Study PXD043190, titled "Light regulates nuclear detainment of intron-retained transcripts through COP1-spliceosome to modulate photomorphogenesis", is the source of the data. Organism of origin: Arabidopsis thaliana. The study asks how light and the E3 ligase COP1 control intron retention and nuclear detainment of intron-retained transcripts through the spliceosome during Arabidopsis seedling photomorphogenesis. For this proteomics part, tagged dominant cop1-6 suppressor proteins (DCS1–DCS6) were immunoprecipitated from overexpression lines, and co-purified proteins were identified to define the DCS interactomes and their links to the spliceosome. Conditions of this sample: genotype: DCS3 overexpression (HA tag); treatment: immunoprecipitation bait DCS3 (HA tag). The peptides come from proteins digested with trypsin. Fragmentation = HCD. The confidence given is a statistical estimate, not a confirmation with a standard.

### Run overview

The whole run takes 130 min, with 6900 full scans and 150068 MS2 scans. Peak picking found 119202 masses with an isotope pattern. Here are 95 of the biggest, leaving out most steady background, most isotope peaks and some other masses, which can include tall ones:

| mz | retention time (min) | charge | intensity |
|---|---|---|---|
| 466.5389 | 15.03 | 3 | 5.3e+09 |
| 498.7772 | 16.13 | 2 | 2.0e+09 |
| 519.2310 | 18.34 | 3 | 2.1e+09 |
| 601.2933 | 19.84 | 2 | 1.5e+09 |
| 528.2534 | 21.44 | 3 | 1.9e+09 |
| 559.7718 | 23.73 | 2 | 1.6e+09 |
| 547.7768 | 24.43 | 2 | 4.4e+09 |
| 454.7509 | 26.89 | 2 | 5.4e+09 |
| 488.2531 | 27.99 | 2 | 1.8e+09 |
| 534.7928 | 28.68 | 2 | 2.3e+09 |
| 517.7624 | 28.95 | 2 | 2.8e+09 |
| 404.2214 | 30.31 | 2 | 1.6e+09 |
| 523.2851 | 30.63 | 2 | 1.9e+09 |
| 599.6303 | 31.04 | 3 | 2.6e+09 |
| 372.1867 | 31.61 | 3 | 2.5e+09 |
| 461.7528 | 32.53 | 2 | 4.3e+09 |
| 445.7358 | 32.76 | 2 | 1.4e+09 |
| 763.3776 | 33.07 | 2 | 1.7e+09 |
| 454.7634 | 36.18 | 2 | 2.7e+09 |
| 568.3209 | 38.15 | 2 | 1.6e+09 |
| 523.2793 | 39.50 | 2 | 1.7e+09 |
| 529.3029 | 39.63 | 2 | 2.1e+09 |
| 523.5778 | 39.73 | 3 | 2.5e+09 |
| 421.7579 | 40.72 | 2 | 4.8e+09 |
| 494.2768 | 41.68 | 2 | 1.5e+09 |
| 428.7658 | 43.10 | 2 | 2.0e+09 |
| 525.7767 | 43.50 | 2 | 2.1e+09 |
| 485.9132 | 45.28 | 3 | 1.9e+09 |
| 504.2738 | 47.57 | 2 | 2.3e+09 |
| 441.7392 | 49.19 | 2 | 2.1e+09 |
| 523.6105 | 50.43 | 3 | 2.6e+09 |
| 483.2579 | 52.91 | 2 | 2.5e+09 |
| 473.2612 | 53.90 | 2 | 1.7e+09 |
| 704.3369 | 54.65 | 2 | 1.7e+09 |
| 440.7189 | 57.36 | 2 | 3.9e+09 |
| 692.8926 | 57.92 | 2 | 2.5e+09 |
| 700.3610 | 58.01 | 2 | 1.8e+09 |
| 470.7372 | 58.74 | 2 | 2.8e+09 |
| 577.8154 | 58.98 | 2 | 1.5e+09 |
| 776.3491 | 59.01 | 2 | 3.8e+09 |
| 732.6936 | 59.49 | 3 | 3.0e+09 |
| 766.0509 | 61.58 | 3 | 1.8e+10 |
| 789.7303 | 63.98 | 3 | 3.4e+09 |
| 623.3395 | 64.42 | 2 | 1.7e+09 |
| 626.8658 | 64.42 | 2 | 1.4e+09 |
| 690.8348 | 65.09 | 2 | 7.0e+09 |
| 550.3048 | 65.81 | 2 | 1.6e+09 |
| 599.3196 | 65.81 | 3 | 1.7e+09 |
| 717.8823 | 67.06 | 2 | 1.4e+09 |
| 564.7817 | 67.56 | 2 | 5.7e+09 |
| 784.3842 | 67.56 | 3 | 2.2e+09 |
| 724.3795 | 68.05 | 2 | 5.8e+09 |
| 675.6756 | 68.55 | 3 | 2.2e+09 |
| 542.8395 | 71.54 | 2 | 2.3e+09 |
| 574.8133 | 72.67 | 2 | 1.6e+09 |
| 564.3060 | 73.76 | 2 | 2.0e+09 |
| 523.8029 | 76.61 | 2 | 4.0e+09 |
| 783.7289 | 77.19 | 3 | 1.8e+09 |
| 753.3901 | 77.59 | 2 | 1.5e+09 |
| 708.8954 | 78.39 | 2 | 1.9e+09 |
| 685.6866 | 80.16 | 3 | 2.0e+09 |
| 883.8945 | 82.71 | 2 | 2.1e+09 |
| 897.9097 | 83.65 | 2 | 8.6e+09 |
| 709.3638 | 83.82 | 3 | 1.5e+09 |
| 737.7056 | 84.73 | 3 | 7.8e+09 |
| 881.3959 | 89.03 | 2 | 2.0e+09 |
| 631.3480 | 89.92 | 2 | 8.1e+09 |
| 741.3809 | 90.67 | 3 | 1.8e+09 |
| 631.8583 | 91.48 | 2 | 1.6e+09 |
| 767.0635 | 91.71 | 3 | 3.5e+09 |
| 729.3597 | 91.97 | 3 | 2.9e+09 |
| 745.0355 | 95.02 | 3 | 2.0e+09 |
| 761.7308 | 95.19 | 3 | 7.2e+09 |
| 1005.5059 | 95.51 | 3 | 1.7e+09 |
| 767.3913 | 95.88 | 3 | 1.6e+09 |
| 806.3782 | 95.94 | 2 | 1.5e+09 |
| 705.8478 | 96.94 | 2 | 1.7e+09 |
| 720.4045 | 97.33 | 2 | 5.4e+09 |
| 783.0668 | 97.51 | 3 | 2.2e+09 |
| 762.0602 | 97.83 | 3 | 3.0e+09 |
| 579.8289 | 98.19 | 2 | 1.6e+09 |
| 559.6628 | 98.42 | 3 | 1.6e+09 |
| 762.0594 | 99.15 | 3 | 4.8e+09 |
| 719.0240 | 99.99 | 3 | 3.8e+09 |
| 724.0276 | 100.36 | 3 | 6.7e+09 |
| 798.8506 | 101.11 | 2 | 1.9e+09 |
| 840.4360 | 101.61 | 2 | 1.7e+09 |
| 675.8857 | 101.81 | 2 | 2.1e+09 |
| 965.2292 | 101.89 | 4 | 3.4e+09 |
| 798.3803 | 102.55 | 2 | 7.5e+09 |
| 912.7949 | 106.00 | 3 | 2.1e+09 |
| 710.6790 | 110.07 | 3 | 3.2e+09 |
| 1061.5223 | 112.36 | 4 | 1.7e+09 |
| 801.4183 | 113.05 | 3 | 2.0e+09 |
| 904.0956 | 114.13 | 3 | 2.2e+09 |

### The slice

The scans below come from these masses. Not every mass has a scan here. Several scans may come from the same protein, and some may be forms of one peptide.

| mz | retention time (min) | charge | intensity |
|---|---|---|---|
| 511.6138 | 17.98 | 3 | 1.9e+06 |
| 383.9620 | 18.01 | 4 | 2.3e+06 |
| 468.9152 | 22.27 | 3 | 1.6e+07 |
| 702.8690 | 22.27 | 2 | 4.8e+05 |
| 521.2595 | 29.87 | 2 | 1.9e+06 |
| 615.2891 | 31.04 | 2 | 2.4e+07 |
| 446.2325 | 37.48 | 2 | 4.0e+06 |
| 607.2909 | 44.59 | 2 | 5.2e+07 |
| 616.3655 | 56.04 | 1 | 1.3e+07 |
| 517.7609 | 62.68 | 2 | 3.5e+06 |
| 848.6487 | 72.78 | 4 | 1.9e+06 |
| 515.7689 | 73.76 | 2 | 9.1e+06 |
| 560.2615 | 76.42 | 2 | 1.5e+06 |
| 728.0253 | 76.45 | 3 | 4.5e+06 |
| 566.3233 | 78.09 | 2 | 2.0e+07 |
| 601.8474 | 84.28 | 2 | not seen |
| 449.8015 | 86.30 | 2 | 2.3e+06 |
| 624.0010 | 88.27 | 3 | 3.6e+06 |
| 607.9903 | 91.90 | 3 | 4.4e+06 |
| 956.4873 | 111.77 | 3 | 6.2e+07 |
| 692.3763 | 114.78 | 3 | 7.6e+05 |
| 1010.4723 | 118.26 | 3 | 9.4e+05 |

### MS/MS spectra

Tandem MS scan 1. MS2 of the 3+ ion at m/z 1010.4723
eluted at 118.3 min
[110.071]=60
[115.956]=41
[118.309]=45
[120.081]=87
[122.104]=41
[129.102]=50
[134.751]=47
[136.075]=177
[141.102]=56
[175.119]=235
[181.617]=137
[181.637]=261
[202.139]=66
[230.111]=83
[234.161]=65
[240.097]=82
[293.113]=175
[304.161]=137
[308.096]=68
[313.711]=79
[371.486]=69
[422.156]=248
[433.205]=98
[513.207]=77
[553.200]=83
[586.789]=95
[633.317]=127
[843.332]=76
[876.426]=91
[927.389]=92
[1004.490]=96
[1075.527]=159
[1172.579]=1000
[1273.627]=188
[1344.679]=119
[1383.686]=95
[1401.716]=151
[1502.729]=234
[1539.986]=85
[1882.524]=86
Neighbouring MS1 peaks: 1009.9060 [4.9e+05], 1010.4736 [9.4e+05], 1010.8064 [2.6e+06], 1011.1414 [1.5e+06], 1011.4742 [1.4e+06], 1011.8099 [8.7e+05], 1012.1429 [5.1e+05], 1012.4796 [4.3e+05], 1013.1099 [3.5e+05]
Hits:
#1 YEEMVQFMEQLVTGATPAEELTVEER, 99%
From: 14-3-3-like protein G-BOX factor 14 lambda (GRF6, P48349)
Marked peaks:
immonium F	120.081
immonium Y	136.075
y1	175.119
b2	293.113
y2	304.161
b3	422.156
y3	433.205
b4	553.200
y10²⁺	586.789
y5	633.317
b7	927.389
y8	1004.490
y9	1075.527
y10	1172.579
y11	1273.627
y12	1344.679
y13-H2O	1383.686
y14	1502.729

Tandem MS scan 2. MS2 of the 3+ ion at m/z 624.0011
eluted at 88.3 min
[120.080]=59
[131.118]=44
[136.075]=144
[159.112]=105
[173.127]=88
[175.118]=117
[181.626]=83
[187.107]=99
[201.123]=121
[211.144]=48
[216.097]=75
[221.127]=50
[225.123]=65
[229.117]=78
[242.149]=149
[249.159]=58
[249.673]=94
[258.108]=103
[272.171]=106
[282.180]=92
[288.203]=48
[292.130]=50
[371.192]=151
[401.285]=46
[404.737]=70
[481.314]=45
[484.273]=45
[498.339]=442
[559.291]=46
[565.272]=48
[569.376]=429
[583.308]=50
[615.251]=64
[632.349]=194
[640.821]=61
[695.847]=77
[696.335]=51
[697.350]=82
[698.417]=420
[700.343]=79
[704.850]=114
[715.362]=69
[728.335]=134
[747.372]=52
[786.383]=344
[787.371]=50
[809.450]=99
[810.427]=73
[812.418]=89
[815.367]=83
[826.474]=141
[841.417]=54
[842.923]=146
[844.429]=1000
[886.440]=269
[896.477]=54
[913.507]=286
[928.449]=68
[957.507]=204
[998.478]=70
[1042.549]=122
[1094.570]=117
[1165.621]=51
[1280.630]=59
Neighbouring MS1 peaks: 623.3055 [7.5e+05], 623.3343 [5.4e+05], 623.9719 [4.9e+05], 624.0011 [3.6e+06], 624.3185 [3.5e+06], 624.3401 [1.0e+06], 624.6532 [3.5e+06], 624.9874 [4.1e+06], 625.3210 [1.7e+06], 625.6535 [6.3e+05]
Hits:
#1 LQELGSSLESQEAPLLR, 99%
From: Brefeldin A-inhibited guanine nucleotide-exchange protein 3 (BIG3, Q9LPC5)
Marked peaks:
int. SL-CO	173.127
y1	175.118
int. SL	201.123
int. PL	211.144
int. SQ	216.097
b2-NH3	225.123
b2	242.149
y4²⁺	249.673
int. QE	258.108
int. APL	282.180
y2	288.203
b3	371.192
y3	401.285
y7-H2O²⁺	404.737
y4-NH3	481.314
b4	484.273
y4	498.339
y5	569.376
b7-H2O	697.350
y6	698.417
b7	715.362
y7-NH3	809.450
b8-H2O	810.427
y7	826.474
y8-NH3	896.477
y8	913.507
y9	1042.549
Probable second peptide in the scan: VSLYQDAHIPDNFVPR (3+), giving b2 187.107, y2 272.171, y5 632.349, y6 747.372, y7 844.429, y8 957.507, y9 1094.570, y11 1280.630

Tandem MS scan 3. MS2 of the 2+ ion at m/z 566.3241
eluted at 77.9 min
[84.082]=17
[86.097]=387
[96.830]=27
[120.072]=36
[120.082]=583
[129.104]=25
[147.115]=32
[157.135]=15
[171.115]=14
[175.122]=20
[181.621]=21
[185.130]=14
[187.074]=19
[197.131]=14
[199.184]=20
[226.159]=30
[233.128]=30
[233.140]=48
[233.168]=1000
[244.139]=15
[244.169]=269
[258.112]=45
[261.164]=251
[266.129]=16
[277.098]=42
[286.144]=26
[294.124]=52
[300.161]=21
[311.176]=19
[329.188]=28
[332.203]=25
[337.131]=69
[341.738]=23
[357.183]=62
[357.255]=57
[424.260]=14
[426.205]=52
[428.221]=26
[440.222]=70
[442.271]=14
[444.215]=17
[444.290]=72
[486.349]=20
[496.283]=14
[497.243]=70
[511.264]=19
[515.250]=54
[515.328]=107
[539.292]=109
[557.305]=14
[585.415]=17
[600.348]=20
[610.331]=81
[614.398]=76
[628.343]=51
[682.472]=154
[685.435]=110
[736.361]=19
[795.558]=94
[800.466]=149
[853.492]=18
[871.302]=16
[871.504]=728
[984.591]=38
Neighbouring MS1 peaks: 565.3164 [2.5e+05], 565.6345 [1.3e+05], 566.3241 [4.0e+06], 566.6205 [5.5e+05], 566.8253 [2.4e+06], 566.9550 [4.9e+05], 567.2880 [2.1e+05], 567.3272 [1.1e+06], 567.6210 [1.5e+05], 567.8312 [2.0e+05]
Hits:
#1 FIADAVASLPK, 99%
From: Eukaryotic translation initiation factor 3 subunit F (TIF3F1, O04202)
Marked peaks:
immonium K-NH3	84.082
immonium L/I	86.097
immonium F	120.082
y1-H2O	129.104
y1	147.115
int. IA-CO	157.135
int. AV	171.115
int. IA	185.130
int. AD	187.074
y2-H2O	226.159
a2	233.168
y2	244.169
int. ADA	258.112
b2	261.164
int. DAV	286.144
int. IAD	300.161
int. AVAS	329.188
b3	332.203
int. ADAV	357.183
y3	357.255
y4	444.290
y5	515.328
y6	614.398
y7	685.435
y8	800.466
y9-H2O	853.492
y9	871.504
y10	984.591

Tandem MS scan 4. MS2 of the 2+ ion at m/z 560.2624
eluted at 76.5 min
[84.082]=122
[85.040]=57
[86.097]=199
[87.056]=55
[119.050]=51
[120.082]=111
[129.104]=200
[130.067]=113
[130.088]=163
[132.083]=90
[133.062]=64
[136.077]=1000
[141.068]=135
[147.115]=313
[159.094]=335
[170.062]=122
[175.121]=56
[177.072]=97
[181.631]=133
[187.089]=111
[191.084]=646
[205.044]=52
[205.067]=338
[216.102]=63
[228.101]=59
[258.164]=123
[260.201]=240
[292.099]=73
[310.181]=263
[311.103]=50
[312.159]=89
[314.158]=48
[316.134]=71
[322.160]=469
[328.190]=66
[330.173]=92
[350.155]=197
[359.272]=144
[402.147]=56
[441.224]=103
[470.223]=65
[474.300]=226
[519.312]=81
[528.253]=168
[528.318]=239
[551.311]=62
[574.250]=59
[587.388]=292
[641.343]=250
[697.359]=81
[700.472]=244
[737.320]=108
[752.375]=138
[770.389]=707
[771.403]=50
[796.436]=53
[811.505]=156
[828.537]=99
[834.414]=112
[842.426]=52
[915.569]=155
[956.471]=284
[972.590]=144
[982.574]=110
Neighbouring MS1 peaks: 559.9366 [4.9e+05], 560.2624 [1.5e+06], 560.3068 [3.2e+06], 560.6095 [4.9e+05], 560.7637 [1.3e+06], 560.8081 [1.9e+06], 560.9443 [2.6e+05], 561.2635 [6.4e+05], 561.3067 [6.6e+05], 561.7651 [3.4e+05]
Hits:
#1 YWEISMYK, 99%
From: Brefeldin A-inhibited guanine nucleotide-exchange protein 3 (BIG3, Q9LPC5) (or a close relative)
Marked peaks:
immonium K-NH3	84.082
immonium L/I	86.097
y1-H2O	129.104
y1-NH3	130.088
immonium Y	136.077
y1	147.115
immonium W	159.094
y2	310.181
int. EIS-H2O	312.159
int. WE	316.134
a2	322.160
int. EIS	330.173
b2	350.155
y3	441.224
y7-NH3²⁺	470.223
y4	528.253
y5	641.343
y6-H2O	752.375
y6	770.389
y7	956.471
Probable second peptide in the scan: M[Oxidation]GSQLLDVLK (2+), giving b2 205.067, y2 260.201, b3 292.099, y3 359.272, y4 474.300, y5 587.388, y6 700.472, y7 828.537, y8 915.569, y9 972.590

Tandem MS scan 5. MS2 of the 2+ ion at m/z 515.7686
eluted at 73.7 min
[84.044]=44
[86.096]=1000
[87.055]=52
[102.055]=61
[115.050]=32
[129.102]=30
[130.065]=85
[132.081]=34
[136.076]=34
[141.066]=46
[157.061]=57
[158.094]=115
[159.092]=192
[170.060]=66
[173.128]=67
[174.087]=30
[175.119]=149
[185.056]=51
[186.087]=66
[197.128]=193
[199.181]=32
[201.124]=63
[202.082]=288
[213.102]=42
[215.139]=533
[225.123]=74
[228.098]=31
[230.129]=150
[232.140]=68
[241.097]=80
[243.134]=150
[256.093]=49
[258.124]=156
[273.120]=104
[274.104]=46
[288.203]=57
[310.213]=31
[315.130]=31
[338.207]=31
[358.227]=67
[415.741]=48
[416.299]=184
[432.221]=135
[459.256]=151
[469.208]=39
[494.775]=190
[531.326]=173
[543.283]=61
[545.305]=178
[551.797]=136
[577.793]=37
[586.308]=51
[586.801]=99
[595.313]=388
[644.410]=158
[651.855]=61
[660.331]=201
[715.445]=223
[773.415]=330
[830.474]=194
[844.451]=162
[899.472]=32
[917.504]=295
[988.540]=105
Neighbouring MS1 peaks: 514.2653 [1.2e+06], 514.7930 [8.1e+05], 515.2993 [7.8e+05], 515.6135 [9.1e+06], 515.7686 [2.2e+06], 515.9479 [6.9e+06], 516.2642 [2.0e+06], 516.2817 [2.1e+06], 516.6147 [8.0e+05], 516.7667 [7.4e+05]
Hits:
#1 WALDIAEGR, 99%
From: Peroxisomal fatty acid beta-oxidation multifunctional protein AIM1 (AIM1, Q9ZPI6)
Marked peaks:
immonium E-H2O	84.044
immonium L/I	86.096
immonium E	102.055
y1-NH3	158.094
immonium W	159.092
y1	175.119
a2	230.129
y2	232.140
b2	258.124
y4	432.221
y5	545.305
y6	660.331
y7	773.415
y8	844.451

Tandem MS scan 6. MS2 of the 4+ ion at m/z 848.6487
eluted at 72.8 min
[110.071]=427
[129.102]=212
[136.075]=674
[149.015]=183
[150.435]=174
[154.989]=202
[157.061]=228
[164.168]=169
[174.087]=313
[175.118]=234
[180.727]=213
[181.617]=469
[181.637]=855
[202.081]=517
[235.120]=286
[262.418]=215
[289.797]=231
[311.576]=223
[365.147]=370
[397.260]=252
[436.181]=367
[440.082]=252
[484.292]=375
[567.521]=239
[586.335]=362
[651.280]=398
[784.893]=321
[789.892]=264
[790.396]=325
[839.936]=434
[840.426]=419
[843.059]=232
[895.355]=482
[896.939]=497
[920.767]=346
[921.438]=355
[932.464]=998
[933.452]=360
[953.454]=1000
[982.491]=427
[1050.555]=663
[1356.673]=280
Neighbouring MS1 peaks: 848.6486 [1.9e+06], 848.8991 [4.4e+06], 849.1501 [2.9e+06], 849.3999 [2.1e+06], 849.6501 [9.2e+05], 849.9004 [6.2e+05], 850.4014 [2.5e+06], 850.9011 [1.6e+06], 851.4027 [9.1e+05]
Hits:
#1 NSYAVPHNESSDQVAVDIDYHHNMLASHLK, 90%
From: Eukaryotic translation initiation factor 3 subunit F (TIF3F1, O04202)
Marked peaks:
immonium H	110.071
y1-H2O	129.102
immonium Y	136.075
a2	174.087
b2	202.081
int. PH	235.120
b3	365.147
y3	397.260
b4	436.181
y4	484.292
b12²⁺	651.280
y13²⁺	789.892
y13²⁺ 13C	790.396
y15²⁺	896.939
y24³⁺	920.767
y16²⁺	932.464
y9	1050.555

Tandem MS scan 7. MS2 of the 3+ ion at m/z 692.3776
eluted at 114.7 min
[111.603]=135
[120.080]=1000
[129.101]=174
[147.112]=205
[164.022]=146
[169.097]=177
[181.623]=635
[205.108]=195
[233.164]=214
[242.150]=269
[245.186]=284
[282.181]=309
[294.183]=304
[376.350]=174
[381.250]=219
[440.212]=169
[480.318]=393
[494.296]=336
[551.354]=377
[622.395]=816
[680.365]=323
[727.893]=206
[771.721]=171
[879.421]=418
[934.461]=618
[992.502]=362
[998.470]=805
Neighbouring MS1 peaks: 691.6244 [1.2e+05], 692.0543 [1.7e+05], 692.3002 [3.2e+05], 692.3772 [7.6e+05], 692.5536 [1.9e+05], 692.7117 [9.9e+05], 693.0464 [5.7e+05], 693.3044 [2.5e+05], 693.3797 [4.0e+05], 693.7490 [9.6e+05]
Hits:
#1 APLVVAAIQTLGNM[Oxidation]GESLFK, 99%
From: Brefeldin A-inhibited guanine nucleotide-exchange protein 3 (BIG3, Q9LPC5)
Marked peaks:
immonium F	120.080
y1-H2O	129.101
y1	147.112
b2	169.097
int. IQ	242.150
b3	282.181
y2	294.183
b4	381.250
b5	480.318
y4	494.296
b6	551.354
b7	622.395
y6	680.365
y9-CH4SO	934.461
y9	998.470

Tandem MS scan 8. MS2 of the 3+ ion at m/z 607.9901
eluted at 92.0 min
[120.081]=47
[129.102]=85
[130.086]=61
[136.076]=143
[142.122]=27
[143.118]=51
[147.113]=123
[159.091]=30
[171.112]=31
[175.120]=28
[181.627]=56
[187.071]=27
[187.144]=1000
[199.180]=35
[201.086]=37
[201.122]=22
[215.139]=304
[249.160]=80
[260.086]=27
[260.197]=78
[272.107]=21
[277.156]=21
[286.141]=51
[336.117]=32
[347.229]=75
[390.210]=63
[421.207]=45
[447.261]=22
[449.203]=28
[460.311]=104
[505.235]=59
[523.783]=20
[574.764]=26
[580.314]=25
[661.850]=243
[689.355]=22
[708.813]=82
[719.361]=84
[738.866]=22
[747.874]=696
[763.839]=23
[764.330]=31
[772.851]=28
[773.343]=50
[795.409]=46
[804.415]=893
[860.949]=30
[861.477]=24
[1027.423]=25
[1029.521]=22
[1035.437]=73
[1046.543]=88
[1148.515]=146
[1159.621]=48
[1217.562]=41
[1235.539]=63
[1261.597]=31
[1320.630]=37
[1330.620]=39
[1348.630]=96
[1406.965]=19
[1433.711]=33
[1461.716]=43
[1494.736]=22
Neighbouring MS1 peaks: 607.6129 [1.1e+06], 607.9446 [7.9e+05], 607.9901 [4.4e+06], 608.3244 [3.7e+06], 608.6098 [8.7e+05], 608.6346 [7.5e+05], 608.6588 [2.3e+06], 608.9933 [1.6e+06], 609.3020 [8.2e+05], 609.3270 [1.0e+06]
Hits:
#1 TLIGDYLGEREDLSLK, 99%
From: Brefeldin A-inhibited guanine nucleotide-exchange protein 3 (BIG3, Q9LPC5)
Marked peaks:
y1-H2O	129.102
y1-NH3	130.086
immonium Y	136.076
int. IG-CO	143.118
y1	147.113
int. IG	171.112
int. GE	187.071
a2	187.144
int. LS	201.122
b2	215.139
int. YL-CO	249.160
y2	260.197
int. YL	277.156
int. IGD	286.141
int. GDY	336.117
y3	347.229
int. IGDY	449.203
y4	460.311
y9²⁺	523.783
y10²⁺	580.314
y11²⁺	661.850
y12²⁺	719.361
y13-H2O²⁺	738.866
y13²⁺	747.874
y14-H2O²⁺	795.409
y14²⁺	804.415
y15²⁺	860.949
y9-NH3	1029.521
y9	1046.543
y10	1159.621
y13	1494.736

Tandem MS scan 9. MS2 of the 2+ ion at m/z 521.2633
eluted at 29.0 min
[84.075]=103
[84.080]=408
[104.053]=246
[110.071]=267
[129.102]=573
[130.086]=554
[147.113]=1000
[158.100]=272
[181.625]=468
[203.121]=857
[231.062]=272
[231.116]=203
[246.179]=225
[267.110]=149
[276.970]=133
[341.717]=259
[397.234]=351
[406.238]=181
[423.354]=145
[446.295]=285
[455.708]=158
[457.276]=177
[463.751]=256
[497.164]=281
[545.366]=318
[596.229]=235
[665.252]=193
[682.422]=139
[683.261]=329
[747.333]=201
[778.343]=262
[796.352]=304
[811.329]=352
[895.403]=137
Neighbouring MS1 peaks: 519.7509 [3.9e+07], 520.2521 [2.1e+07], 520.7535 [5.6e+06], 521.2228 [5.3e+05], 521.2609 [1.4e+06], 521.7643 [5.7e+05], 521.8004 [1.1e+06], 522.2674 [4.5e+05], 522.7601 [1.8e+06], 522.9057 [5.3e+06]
Hits:
#1 N[Deamidated]DEHVSLVK, 99%
From: 14-3-3-like protein G-BOX factor 14 lambda (GRF6, P48349)
Marked peaks:
immonium K-NH3	84.080
immonium H	110.071
y1-H2O	129.102
y1-NH3	130.086
y1	147.113
b2	231.062
y2	246.179
int. EH	267.110
y6²⁺	341.717
y7-H2O²⁺	397.234
y7²⁺	406.238
y4	446.295
y8²⁺	463.751
b4	497.164
y5	545.366
b5	596.229
b6-H2O	665.252
y6	682.422
b6	683.261
b7-H2O	778.343
b7	796.352
b8	895.403

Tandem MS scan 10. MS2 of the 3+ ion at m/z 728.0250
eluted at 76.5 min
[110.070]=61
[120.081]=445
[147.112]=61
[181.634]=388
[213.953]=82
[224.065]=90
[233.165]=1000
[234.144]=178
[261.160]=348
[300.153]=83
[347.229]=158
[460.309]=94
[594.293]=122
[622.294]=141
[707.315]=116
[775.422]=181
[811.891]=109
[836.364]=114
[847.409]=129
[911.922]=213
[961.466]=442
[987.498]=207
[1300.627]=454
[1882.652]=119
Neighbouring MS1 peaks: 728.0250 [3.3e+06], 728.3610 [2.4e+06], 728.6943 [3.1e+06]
Hits:
#1 FIVEAANHPTDPDADEILSK, 99%
From: Glutamate dehydrogenase 2 (GDH2, Q38946)
Marked peaks:
immonium H	110.070
immonium F	120.081
y1	147.112
a2	233.165
y2	234.144
b2	261.160
int. VEA	300.153
y3	347.229
y4	460.309
y7	775.422
y15²⁺	811.891
y16²⁺	847.409
y17²⁺	911.922
y18²⁺	961.466
y9	987.498
y12	1300.627

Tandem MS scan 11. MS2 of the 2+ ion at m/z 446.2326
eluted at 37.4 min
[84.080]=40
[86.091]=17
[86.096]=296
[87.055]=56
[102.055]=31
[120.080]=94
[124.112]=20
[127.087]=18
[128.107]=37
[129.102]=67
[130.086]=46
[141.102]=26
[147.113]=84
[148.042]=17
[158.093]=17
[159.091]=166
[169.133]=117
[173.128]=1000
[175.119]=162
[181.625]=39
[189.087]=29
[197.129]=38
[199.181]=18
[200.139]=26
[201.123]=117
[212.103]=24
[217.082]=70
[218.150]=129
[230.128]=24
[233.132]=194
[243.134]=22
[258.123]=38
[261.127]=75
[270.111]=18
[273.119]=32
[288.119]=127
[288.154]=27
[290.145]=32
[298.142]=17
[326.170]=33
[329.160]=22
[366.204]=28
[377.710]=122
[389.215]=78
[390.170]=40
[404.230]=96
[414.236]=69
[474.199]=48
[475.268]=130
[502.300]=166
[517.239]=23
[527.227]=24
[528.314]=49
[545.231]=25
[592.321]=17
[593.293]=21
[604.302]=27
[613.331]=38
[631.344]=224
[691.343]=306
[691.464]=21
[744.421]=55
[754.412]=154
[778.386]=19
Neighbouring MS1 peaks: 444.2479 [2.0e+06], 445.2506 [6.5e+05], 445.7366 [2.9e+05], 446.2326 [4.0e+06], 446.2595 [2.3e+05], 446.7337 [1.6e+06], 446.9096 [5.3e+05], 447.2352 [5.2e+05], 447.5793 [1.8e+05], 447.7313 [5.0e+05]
Hits:
#1 M[Oxidation]LEIVDR, 99%
From: Brefeldin A-inhibited guanine nucleotide-exchange protein 3 (BIG3, Q9LPC5)
Marked peaks:
immonium L/I	86.096
immonium E	102.055
y1-NH3	158.093
y1	175.119
b2-CH4SO	197.129
a2	233.132
b2	261.127
y2-NH3	273.119
y2	290.145
b3-CH4SO	326.170
y3	389.215
b3	390.170
prec-CH4SO²⁺	414.236
y4	502.300
y5-H2O	613.331
y5	631.344
y6	744.421

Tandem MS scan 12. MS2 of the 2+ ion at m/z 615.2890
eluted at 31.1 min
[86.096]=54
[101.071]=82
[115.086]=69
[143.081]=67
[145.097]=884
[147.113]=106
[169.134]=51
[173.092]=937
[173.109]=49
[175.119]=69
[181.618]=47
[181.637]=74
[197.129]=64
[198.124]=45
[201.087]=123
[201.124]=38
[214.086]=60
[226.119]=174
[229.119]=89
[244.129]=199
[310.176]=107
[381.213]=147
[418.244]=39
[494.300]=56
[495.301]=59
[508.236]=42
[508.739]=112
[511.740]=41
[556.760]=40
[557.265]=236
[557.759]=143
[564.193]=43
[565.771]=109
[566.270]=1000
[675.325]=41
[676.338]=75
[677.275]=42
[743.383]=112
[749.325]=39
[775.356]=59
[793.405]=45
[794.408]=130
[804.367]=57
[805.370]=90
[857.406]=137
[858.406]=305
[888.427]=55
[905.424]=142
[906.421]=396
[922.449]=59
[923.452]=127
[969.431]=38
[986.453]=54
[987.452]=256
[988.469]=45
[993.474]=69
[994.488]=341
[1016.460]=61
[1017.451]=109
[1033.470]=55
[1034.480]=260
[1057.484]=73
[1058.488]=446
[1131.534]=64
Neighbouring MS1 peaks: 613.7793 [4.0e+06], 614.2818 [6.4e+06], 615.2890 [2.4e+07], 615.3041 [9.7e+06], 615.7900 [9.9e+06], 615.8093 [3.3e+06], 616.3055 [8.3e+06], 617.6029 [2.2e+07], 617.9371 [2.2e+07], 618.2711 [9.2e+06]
Hits:
#1 TAAEDTM[Oxidation]LAYK, 50%
#2 TAAEDTM[Oxidation]IAYK, 50%
Mass alone cannot separate the I and L versions.
From: 14-3-3-like protein G-BOX factor 14 lambda (GRF6, P48349) (or a close relative)
Marked peaks under the best match:
immonium L/I	86.096
a2	145.097
y1	147.113
b2	173.092
b3-H2O	226.119
b3	244.129
y2	310.176
y3	381.213
y4	494.300
y7-CH4SO	793.405
y7	857.406
y8-CH4SO	922.449
y8-NH3	969.431
y8	986.453
y9	1057.484

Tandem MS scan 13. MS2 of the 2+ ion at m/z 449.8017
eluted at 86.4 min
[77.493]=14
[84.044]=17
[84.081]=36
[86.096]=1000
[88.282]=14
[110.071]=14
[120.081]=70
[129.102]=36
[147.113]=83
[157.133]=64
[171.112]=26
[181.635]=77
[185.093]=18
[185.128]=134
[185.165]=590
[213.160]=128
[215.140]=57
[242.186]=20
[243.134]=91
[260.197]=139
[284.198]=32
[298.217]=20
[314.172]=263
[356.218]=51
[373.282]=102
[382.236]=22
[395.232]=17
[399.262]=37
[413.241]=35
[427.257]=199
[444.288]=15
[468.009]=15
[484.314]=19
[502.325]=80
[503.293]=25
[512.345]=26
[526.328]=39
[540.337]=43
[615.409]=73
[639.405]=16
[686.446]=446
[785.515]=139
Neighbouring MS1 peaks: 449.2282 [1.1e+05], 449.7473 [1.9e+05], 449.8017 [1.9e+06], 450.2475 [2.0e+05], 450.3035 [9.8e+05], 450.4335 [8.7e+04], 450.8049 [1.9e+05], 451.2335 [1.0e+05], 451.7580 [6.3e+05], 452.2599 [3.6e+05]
Hits:
#1 IVALELLK, 99%
From: Brefeldin A-inhibited guanine nucleotide-exchange protein 3 (BIG3, Q9LPC5)
Marked peaks:
immonium E-H2O	84.044
immonium K-NH3	84.081
immonium L/I	86.096
y1-H2O	129.102
y1	147.113
int. AL-CO	157.133
int. VA	171.112
int. AL	185.128
a2	185.165
b2	213.160
int. LE-CO	215.140
y2-H2O	242.186
int. LE	243.134
y2	260.197
b3	284.198
int. ALE	314.172
int. LEL	356.218
y3	373.282
int. VALE	413.241
int. ALEL	427.257
y4-H2O	484.314
y4	502.325
b5	526.328
y5	615.409
b6	639.405
y6	686.446
y7	785.515

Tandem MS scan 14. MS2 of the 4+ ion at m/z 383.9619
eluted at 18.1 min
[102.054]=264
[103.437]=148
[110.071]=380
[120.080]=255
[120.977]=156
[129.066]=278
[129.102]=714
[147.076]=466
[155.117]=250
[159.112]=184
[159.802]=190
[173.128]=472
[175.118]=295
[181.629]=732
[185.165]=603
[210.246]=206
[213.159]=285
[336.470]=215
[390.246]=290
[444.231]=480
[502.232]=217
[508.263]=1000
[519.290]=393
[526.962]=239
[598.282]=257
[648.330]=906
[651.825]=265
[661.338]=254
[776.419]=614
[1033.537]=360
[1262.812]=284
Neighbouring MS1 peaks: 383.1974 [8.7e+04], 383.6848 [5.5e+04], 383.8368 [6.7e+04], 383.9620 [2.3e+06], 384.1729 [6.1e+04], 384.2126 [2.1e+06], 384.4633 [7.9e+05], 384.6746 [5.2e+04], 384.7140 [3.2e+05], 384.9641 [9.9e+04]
Hits:
#1 IVSSIEQKEESRK, 99%
From: 14-3-3-like protein G-BOX factor 14 lambda (GRF6, P48349) (or a close relative)
Marked peaks:
immonium E	102.054
y1-H2O	129.102
a2	185.165
b2	213.159
y3	390.246
y7-NH3²⁺	444.231
y8-H2O²⁺	508.263
y4	519.290
y5	648.330
y11-H2O²⁺	651.825
y6	776.419
y8	1033.537

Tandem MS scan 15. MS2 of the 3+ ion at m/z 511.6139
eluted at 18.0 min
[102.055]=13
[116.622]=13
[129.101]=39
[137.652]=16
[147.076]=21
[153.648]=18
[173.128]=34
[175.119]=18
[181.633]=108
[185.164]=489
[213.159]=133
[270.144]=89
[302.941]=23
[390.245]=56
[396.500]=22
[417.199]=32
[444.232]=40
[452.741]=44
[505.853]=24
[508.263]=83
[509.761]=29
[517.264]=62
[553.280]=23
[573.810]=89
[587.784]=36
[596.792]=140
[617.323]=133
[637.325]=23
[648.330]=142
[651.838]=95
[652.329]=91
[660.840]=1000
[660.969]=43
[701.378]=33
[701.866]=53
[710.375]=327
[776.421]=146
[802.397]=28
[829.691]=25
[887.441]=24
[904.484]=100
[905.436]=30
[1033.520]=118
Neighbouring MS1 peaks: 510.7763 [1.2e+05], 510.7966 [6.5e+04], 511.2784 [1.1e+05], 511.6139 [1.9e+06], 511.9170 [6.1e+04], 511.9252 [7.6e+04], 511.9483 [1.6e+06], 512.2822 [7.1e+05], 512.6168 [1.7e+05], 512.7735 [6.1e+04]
Same neutral mass as scan 14, in a different charge state and at about the same time. Shared peaks include that scan's b2, y3, y5, y6 and y8.
Hits:
#1 IVSSIEQKEESRK, 99%
From: 14-3-3-like protein G-BOX factor 14 lambda (GRF6, P48349) (or a close relative)
Marked peaks:
immonium E	102.055
y1-H2O	129.101
a2	185.164
b2	213.159
y3	390.245
int. SSIE	417.199
y7-NH3²⁺	444.232
y7²⁺	452.741
y8-H2O²⁺	508.263
y8²⁺	517.264
y9²⁺	573.810
y10²⁺	617.323
y5	648.330
y11-H2O²⁺	651.838
y11-NH3²⁺	652.329
y11²⁺	660.840
y12-NH3²⁺	701.866
y12²⁺	710.375
y6	776.421
y7	904.484
y8	1033.520

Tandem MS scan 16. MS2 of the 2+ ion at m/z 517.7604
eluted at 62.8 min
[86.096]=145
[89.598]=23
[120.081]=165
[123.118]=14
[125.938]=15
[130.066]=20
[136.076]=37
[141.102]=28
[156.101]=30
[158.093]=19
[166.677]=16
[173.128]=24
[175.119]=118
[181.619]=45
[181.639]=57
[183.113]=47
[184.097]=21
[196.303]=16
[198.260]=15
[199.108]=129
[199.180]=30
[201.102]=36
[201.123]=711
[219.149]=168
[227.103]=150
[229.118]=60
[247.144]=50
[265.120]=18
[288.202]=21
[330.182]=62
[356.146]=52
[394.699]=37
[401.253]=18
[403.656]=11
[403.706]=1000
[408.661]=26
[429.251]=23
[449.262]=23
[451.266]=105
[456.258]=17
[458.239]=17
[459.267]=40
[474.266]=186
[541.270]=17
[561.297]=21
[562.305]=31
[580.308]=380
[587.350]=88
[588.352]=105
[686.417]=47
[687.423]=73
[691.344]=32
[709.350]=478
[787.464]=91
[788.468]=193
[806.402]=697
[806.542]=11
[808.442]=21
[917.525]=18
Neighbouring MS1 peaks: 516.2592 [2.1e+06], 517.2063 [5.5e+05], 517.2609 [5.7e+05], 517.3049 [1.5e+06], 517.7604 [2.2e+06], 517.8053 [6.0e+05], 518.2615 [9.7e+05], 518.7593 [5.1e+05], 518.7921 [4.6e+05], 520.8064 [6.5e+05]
Hits:
#1 DLPEEYLR, 99%
From: Brefeldin A-inhibited guanine nucleotide-exchange protein 3 (BIG3, Q9LPC5)
Marked peaks:
immonium L/I	86.096
immonium Y	136.076
y1-NH3	158.093
y1	175.119
int. PE-CO	199.108
a2	201.123
int. PE	227.103
b2	229.118
y2	288.202
int. PEE	356.146
y6-H2O²⁺	394.699
y6²⁺	403.706
y3	451.266
y4	580.308
y5-H2O	691.344
y5	709.350
y6	806.402
Probable second peptide in the scan: VFTVIPTTR (2+), giving b2 247.144, y4 474.266, y5 587.350, y6 686.417, y7 787.464

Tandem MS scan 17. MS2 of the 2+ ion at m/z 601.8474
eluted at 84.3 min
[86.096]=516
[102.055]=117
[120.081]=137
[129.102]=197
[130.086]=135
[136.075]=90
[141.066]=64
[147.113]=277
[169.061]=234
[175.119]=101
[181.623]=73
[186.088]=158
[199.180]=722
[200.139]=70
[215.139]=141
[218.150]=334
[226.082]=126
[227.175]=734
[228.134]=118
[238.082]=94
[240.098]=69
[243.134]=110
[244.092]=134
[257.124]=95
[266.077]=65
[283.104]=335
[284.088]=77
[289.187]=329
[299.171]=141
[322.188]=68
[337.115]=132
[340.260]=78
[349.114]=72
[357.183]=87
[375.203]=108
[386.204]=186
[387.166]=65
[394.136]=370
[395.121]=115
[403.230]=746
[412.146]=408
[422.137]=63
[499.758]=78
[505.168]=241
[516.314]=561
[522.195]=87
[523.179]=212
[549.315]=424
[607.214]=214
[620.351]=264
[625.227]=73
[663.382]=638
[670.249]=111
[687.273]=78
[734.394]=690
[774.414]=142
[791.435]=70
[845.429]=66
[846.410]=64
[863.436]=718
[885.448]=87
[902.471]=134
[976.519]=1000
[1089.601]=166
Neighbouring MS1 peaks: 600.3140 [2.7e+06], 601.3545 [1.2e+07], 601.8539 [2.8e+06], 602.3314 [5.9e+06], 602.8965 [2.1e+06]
Hits:
#1 ILLENAGAVFR, 99%
From: Brefeldin A-inhibited guanine nucleotide-exchange protein 3 (BIG3, Q9LPC5) (or a close relative)
Marked peaks:
immonium L/I	86.096
immonium E	102.055
immonium F	120.081
y1	175.119
a2	199.180
b2	227.175
int. GAV	228.134
int. AGAV	299.171
y2	322.188
b3	340.260
int. GAVF	375.203
y5	549.315
y6	620.351
y7	734.394
y8-H2O	845.429
y8-NH3	846.410
y8	863.436
y9	976.519
y10	1089.601

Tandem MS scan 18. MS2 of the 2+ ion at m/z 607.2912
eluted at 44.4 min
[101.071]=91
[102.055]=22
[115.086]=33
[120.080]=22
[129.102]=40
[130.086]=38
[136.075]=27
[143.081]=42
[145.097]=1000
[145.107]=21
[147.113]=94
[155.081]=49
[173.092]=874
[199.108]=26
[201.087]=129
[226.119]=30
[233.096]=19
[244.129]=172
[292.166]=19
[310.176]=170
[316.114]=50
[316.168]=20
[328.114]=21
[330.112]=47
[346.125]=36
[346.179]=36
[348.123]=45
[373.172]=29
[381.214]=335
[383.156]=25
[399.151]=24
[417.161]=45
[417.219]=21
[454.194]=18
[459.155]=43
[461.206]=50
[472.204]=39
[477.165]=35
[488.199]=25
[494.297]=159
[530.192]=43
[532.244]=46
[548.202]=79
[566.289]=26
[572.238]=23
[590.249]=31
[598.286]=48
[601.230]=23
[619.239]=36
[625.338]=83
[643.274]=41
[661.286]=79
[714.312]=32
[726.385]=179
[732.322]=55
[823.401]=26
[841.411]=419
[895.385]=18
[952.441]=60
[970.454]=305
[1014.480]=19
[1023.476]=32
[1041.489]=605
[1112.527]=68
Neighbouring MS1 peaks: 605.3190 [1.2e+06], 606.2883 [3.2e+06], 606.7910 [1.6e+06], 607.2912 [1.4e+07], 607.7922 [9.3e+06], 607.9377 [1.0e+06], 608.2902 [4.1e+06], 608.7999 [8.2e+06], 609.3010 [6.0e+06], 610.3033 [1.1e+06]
Hits:
#1 TAAEDTMLAYK, 50%
#2 TAAEDTMIAYK, 50%
Mass alone cannot separate the I and L versions.
From: 14-3-3-like protein G-BOX factor 14 lambda (GRF6, P48349) (or a close relative)
Marked peaks under the best match:
immonium E	102.055
int. AA-CO	115.086
y1-H2O	129.102
y1-NH3	130.086
immonium Y	136.075
int. AA	143.081
a2	145.097
y1	147.113
b2-H2O	155.081
b2	173.092
int. AE	201.087
b3-H2O	226.119
int. TM	233.096
b3	244.129
y2-H2O	292.166
y2	310.176
int. AED	316.114
int. MLA	316.168
int. EDT-H2O	328.114
int. DTM-H2O	330.112
int. EDT	346.125
int. TML	346.179
int. DTM	348.123
b4	373.172
y3	381.214
int. AEDT	417.161
int. TMLA	417.219
int. DTML	461.206
int. EDTM	477.165
b5	488.199
y4	494.297
prec-H2O²⁺	598.286
y5	625.338
y6	726.385
y7-H2O	823.401
y7	841.411
y8-H2O	952.441
y8	970.454
y9-H2O	1023.476
y9	1041.489
y10	1112.527

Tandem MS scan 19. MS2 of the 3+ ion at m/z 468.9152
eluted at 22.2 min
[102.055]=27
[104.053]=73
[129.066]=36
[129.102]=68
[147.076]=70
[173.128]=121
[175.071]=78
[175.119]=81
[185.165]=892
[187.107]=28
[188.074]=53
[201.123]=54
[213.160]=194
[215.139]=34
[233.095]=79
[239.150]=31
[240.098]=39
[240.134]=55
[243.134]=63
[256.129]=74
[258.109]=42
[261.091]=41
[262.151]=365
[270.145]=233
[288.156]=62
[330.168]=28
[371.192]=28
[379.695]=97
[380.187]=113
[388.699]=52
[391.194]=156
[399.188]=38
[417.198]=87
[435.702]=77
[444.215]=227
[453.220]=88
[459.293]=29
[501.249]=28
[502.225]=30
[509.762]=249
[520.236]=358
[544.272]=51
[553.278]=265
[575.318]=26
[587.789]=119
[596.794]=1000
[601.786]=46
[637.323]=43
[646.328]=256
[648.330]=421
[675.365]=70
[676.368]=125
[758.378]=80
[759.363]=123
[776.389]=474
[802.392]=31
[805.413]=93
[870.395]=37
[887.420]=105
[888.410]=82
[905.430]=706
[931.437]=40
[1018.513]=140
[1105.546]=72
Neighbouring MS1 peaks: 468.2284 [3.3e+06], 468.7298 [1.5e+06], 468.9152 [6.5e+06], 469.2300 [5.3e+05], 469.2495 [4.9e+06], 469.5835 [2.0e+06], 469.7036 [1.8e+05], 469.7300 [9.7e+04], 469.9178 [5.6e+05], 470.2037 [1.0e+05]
Relative to scan 14, the neutral mass is about 128.09 Da lighter. Shared peaks include scan 14's b2. Shifted by that mass: that scan's y3 to 262.151 (y2 here), y4 to 391.194 (y3 here), y5 to 520.236 (y4 here), y6 to 648.330 (y5 here), y8 to 905.430 (y7 here).
Hits:
#1 IVSSIEQKEESR, 99%
From: 14-3-3-like protein G-BOX factor 14 lambda (GRF6, P48349) (or a close relative)
Marked peaks:
immonium E	102.055
int. SS-CO	147.076
int. SI-CO	173.128
int. SS	175.071
y1	175.119
a2	185.165
int. VS	187.107
int. SI	201.123
b2	213.160
int. IE-CO	215.139
int. EQ-H2O	240.098
int. IE	243.134
int. EQ	258.109
y2	262.151
int. SSI-H2O	270.145
int. SSI	288.156
int. SIE	330.168
int. IEQ	371.192
y6-H2O²⁺	379.695
y6-NH3²⁺	380.187
y6²⁺	388.699
y3	391.194
int. SSIE	417.198
y7-H2O²⁺	444.215
y7²⁺	453.220
y8-NH3²⁺	501.249
y4-H2O	502.225
y8²⁺	509.762
y4	520.236
y9-H2O²⁺	544.272
y9²⁺	553.278
y10-H2O²⁺	587.789
y10²⁺	596.794
y11-H2O²⁺	637.323
y11²⁺	646.328
y5	648.330
y6-H2O	758.378
y6-NH3	759.363
y6	776.389
y7-H2O	887.420
y7-NH3	888.410
y7	905.430
y8	1018.513
y9	1105.546

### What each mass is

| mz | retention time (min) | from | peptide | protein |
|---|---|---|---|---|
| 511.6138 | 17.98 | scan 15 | IVSSIEQKEESRK | GRF6 (or a close relative) |
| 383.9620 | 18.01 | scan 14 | IVSSIEQKEESRK | GRF6 (or a close relative) |
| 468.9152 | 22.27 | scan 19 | IVSSIEQKEESR | GRF6 (or a close relative) |
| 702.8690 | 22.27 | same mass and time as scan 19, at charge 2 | IVSSIEQKEESR | GRF6 (or a close relative) |
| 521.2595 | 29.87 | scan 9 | N[Deamidated]DEHVSLVK | GRF6 |
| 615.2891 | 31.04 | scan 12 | TAAEDTM[Oxidation]LAYK (I or L uncertain) | GRF6 (or a close relative) |
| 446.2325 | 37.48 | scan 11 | M[Oxidation]LEIVDR | BIG3 |
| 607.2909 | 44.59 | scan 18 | TAAEDTMLAYK (I or L uncertain) | GRF6 (or a close relative) |
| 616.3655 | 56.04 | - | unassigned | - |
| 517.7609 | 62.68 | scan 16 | DLPEEYLR | BIG3 |
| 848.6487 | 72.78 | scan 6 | NSYAVPHNESSDQVAVDIDYHHNMLASHLK | TIF3F1 |
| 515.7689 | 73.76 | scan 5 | WALDIAEGR | AIM1 |
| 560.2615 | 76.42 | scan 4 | YWEISMYK | BIG3 (or a close relative) |
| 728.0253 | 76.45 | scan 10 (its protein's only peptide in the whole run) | FIVEAANHPTDPDADEILSK | GDH2 (rests on one peptide) |
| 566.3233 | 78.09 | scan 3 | FIADAVASLPK | TIF3F1 |
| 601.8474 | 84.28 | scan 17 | ILLENAGAVFR | BIG3 (or a close relative) |
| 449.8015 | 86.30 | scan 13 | IVALELLK | BIG3 |
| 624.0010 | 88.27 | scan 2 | LQELGSSLESQEAPLLR | BIG3 |
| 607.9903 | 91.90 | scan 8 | TLIGDYLGEREDLSLK | BIG3 |
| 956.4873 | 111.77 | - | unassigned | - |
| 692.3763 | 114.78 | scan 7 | APLVVAAIQTLGNM[Oxidation]GESLFK | BIG3 |
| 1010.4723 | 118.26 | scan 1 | YEEMVQFMEQLVTGATPAEELTVEER | GRF6 |

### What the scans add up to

- Scans 1, 9, 12, 14, 15, 18 and 19: 5 peptides of 14-3-3-like protein G-BOX factor 14 lambda (GRF6, P48349). These scans cover residues 23-48, 68-89 and 149-159 of its 248 residues. 3 of the peptides could also come from a close relative.
- Scans 2, 4, 7, 8, 11, 13, 16 and 17: 8 peptides of Brefeldin A-inhibited guanine nucleotide-exchange protein 3 (BIG3, Q9LPC5). These scans cover residues 300-307, 367-385, 556-562, 656-671, 772-779, 1598-1614 and 1687-1706 of its 1750 residues. 2 of the peptides could also come from a close relative.
- Scans 3 and 6: 2 peptides of Eukaryotic translation initiation factor 3 subunit F (TIF3F1, O04202). These scans cover residues 70-99 and 239-249 of its 293 residues.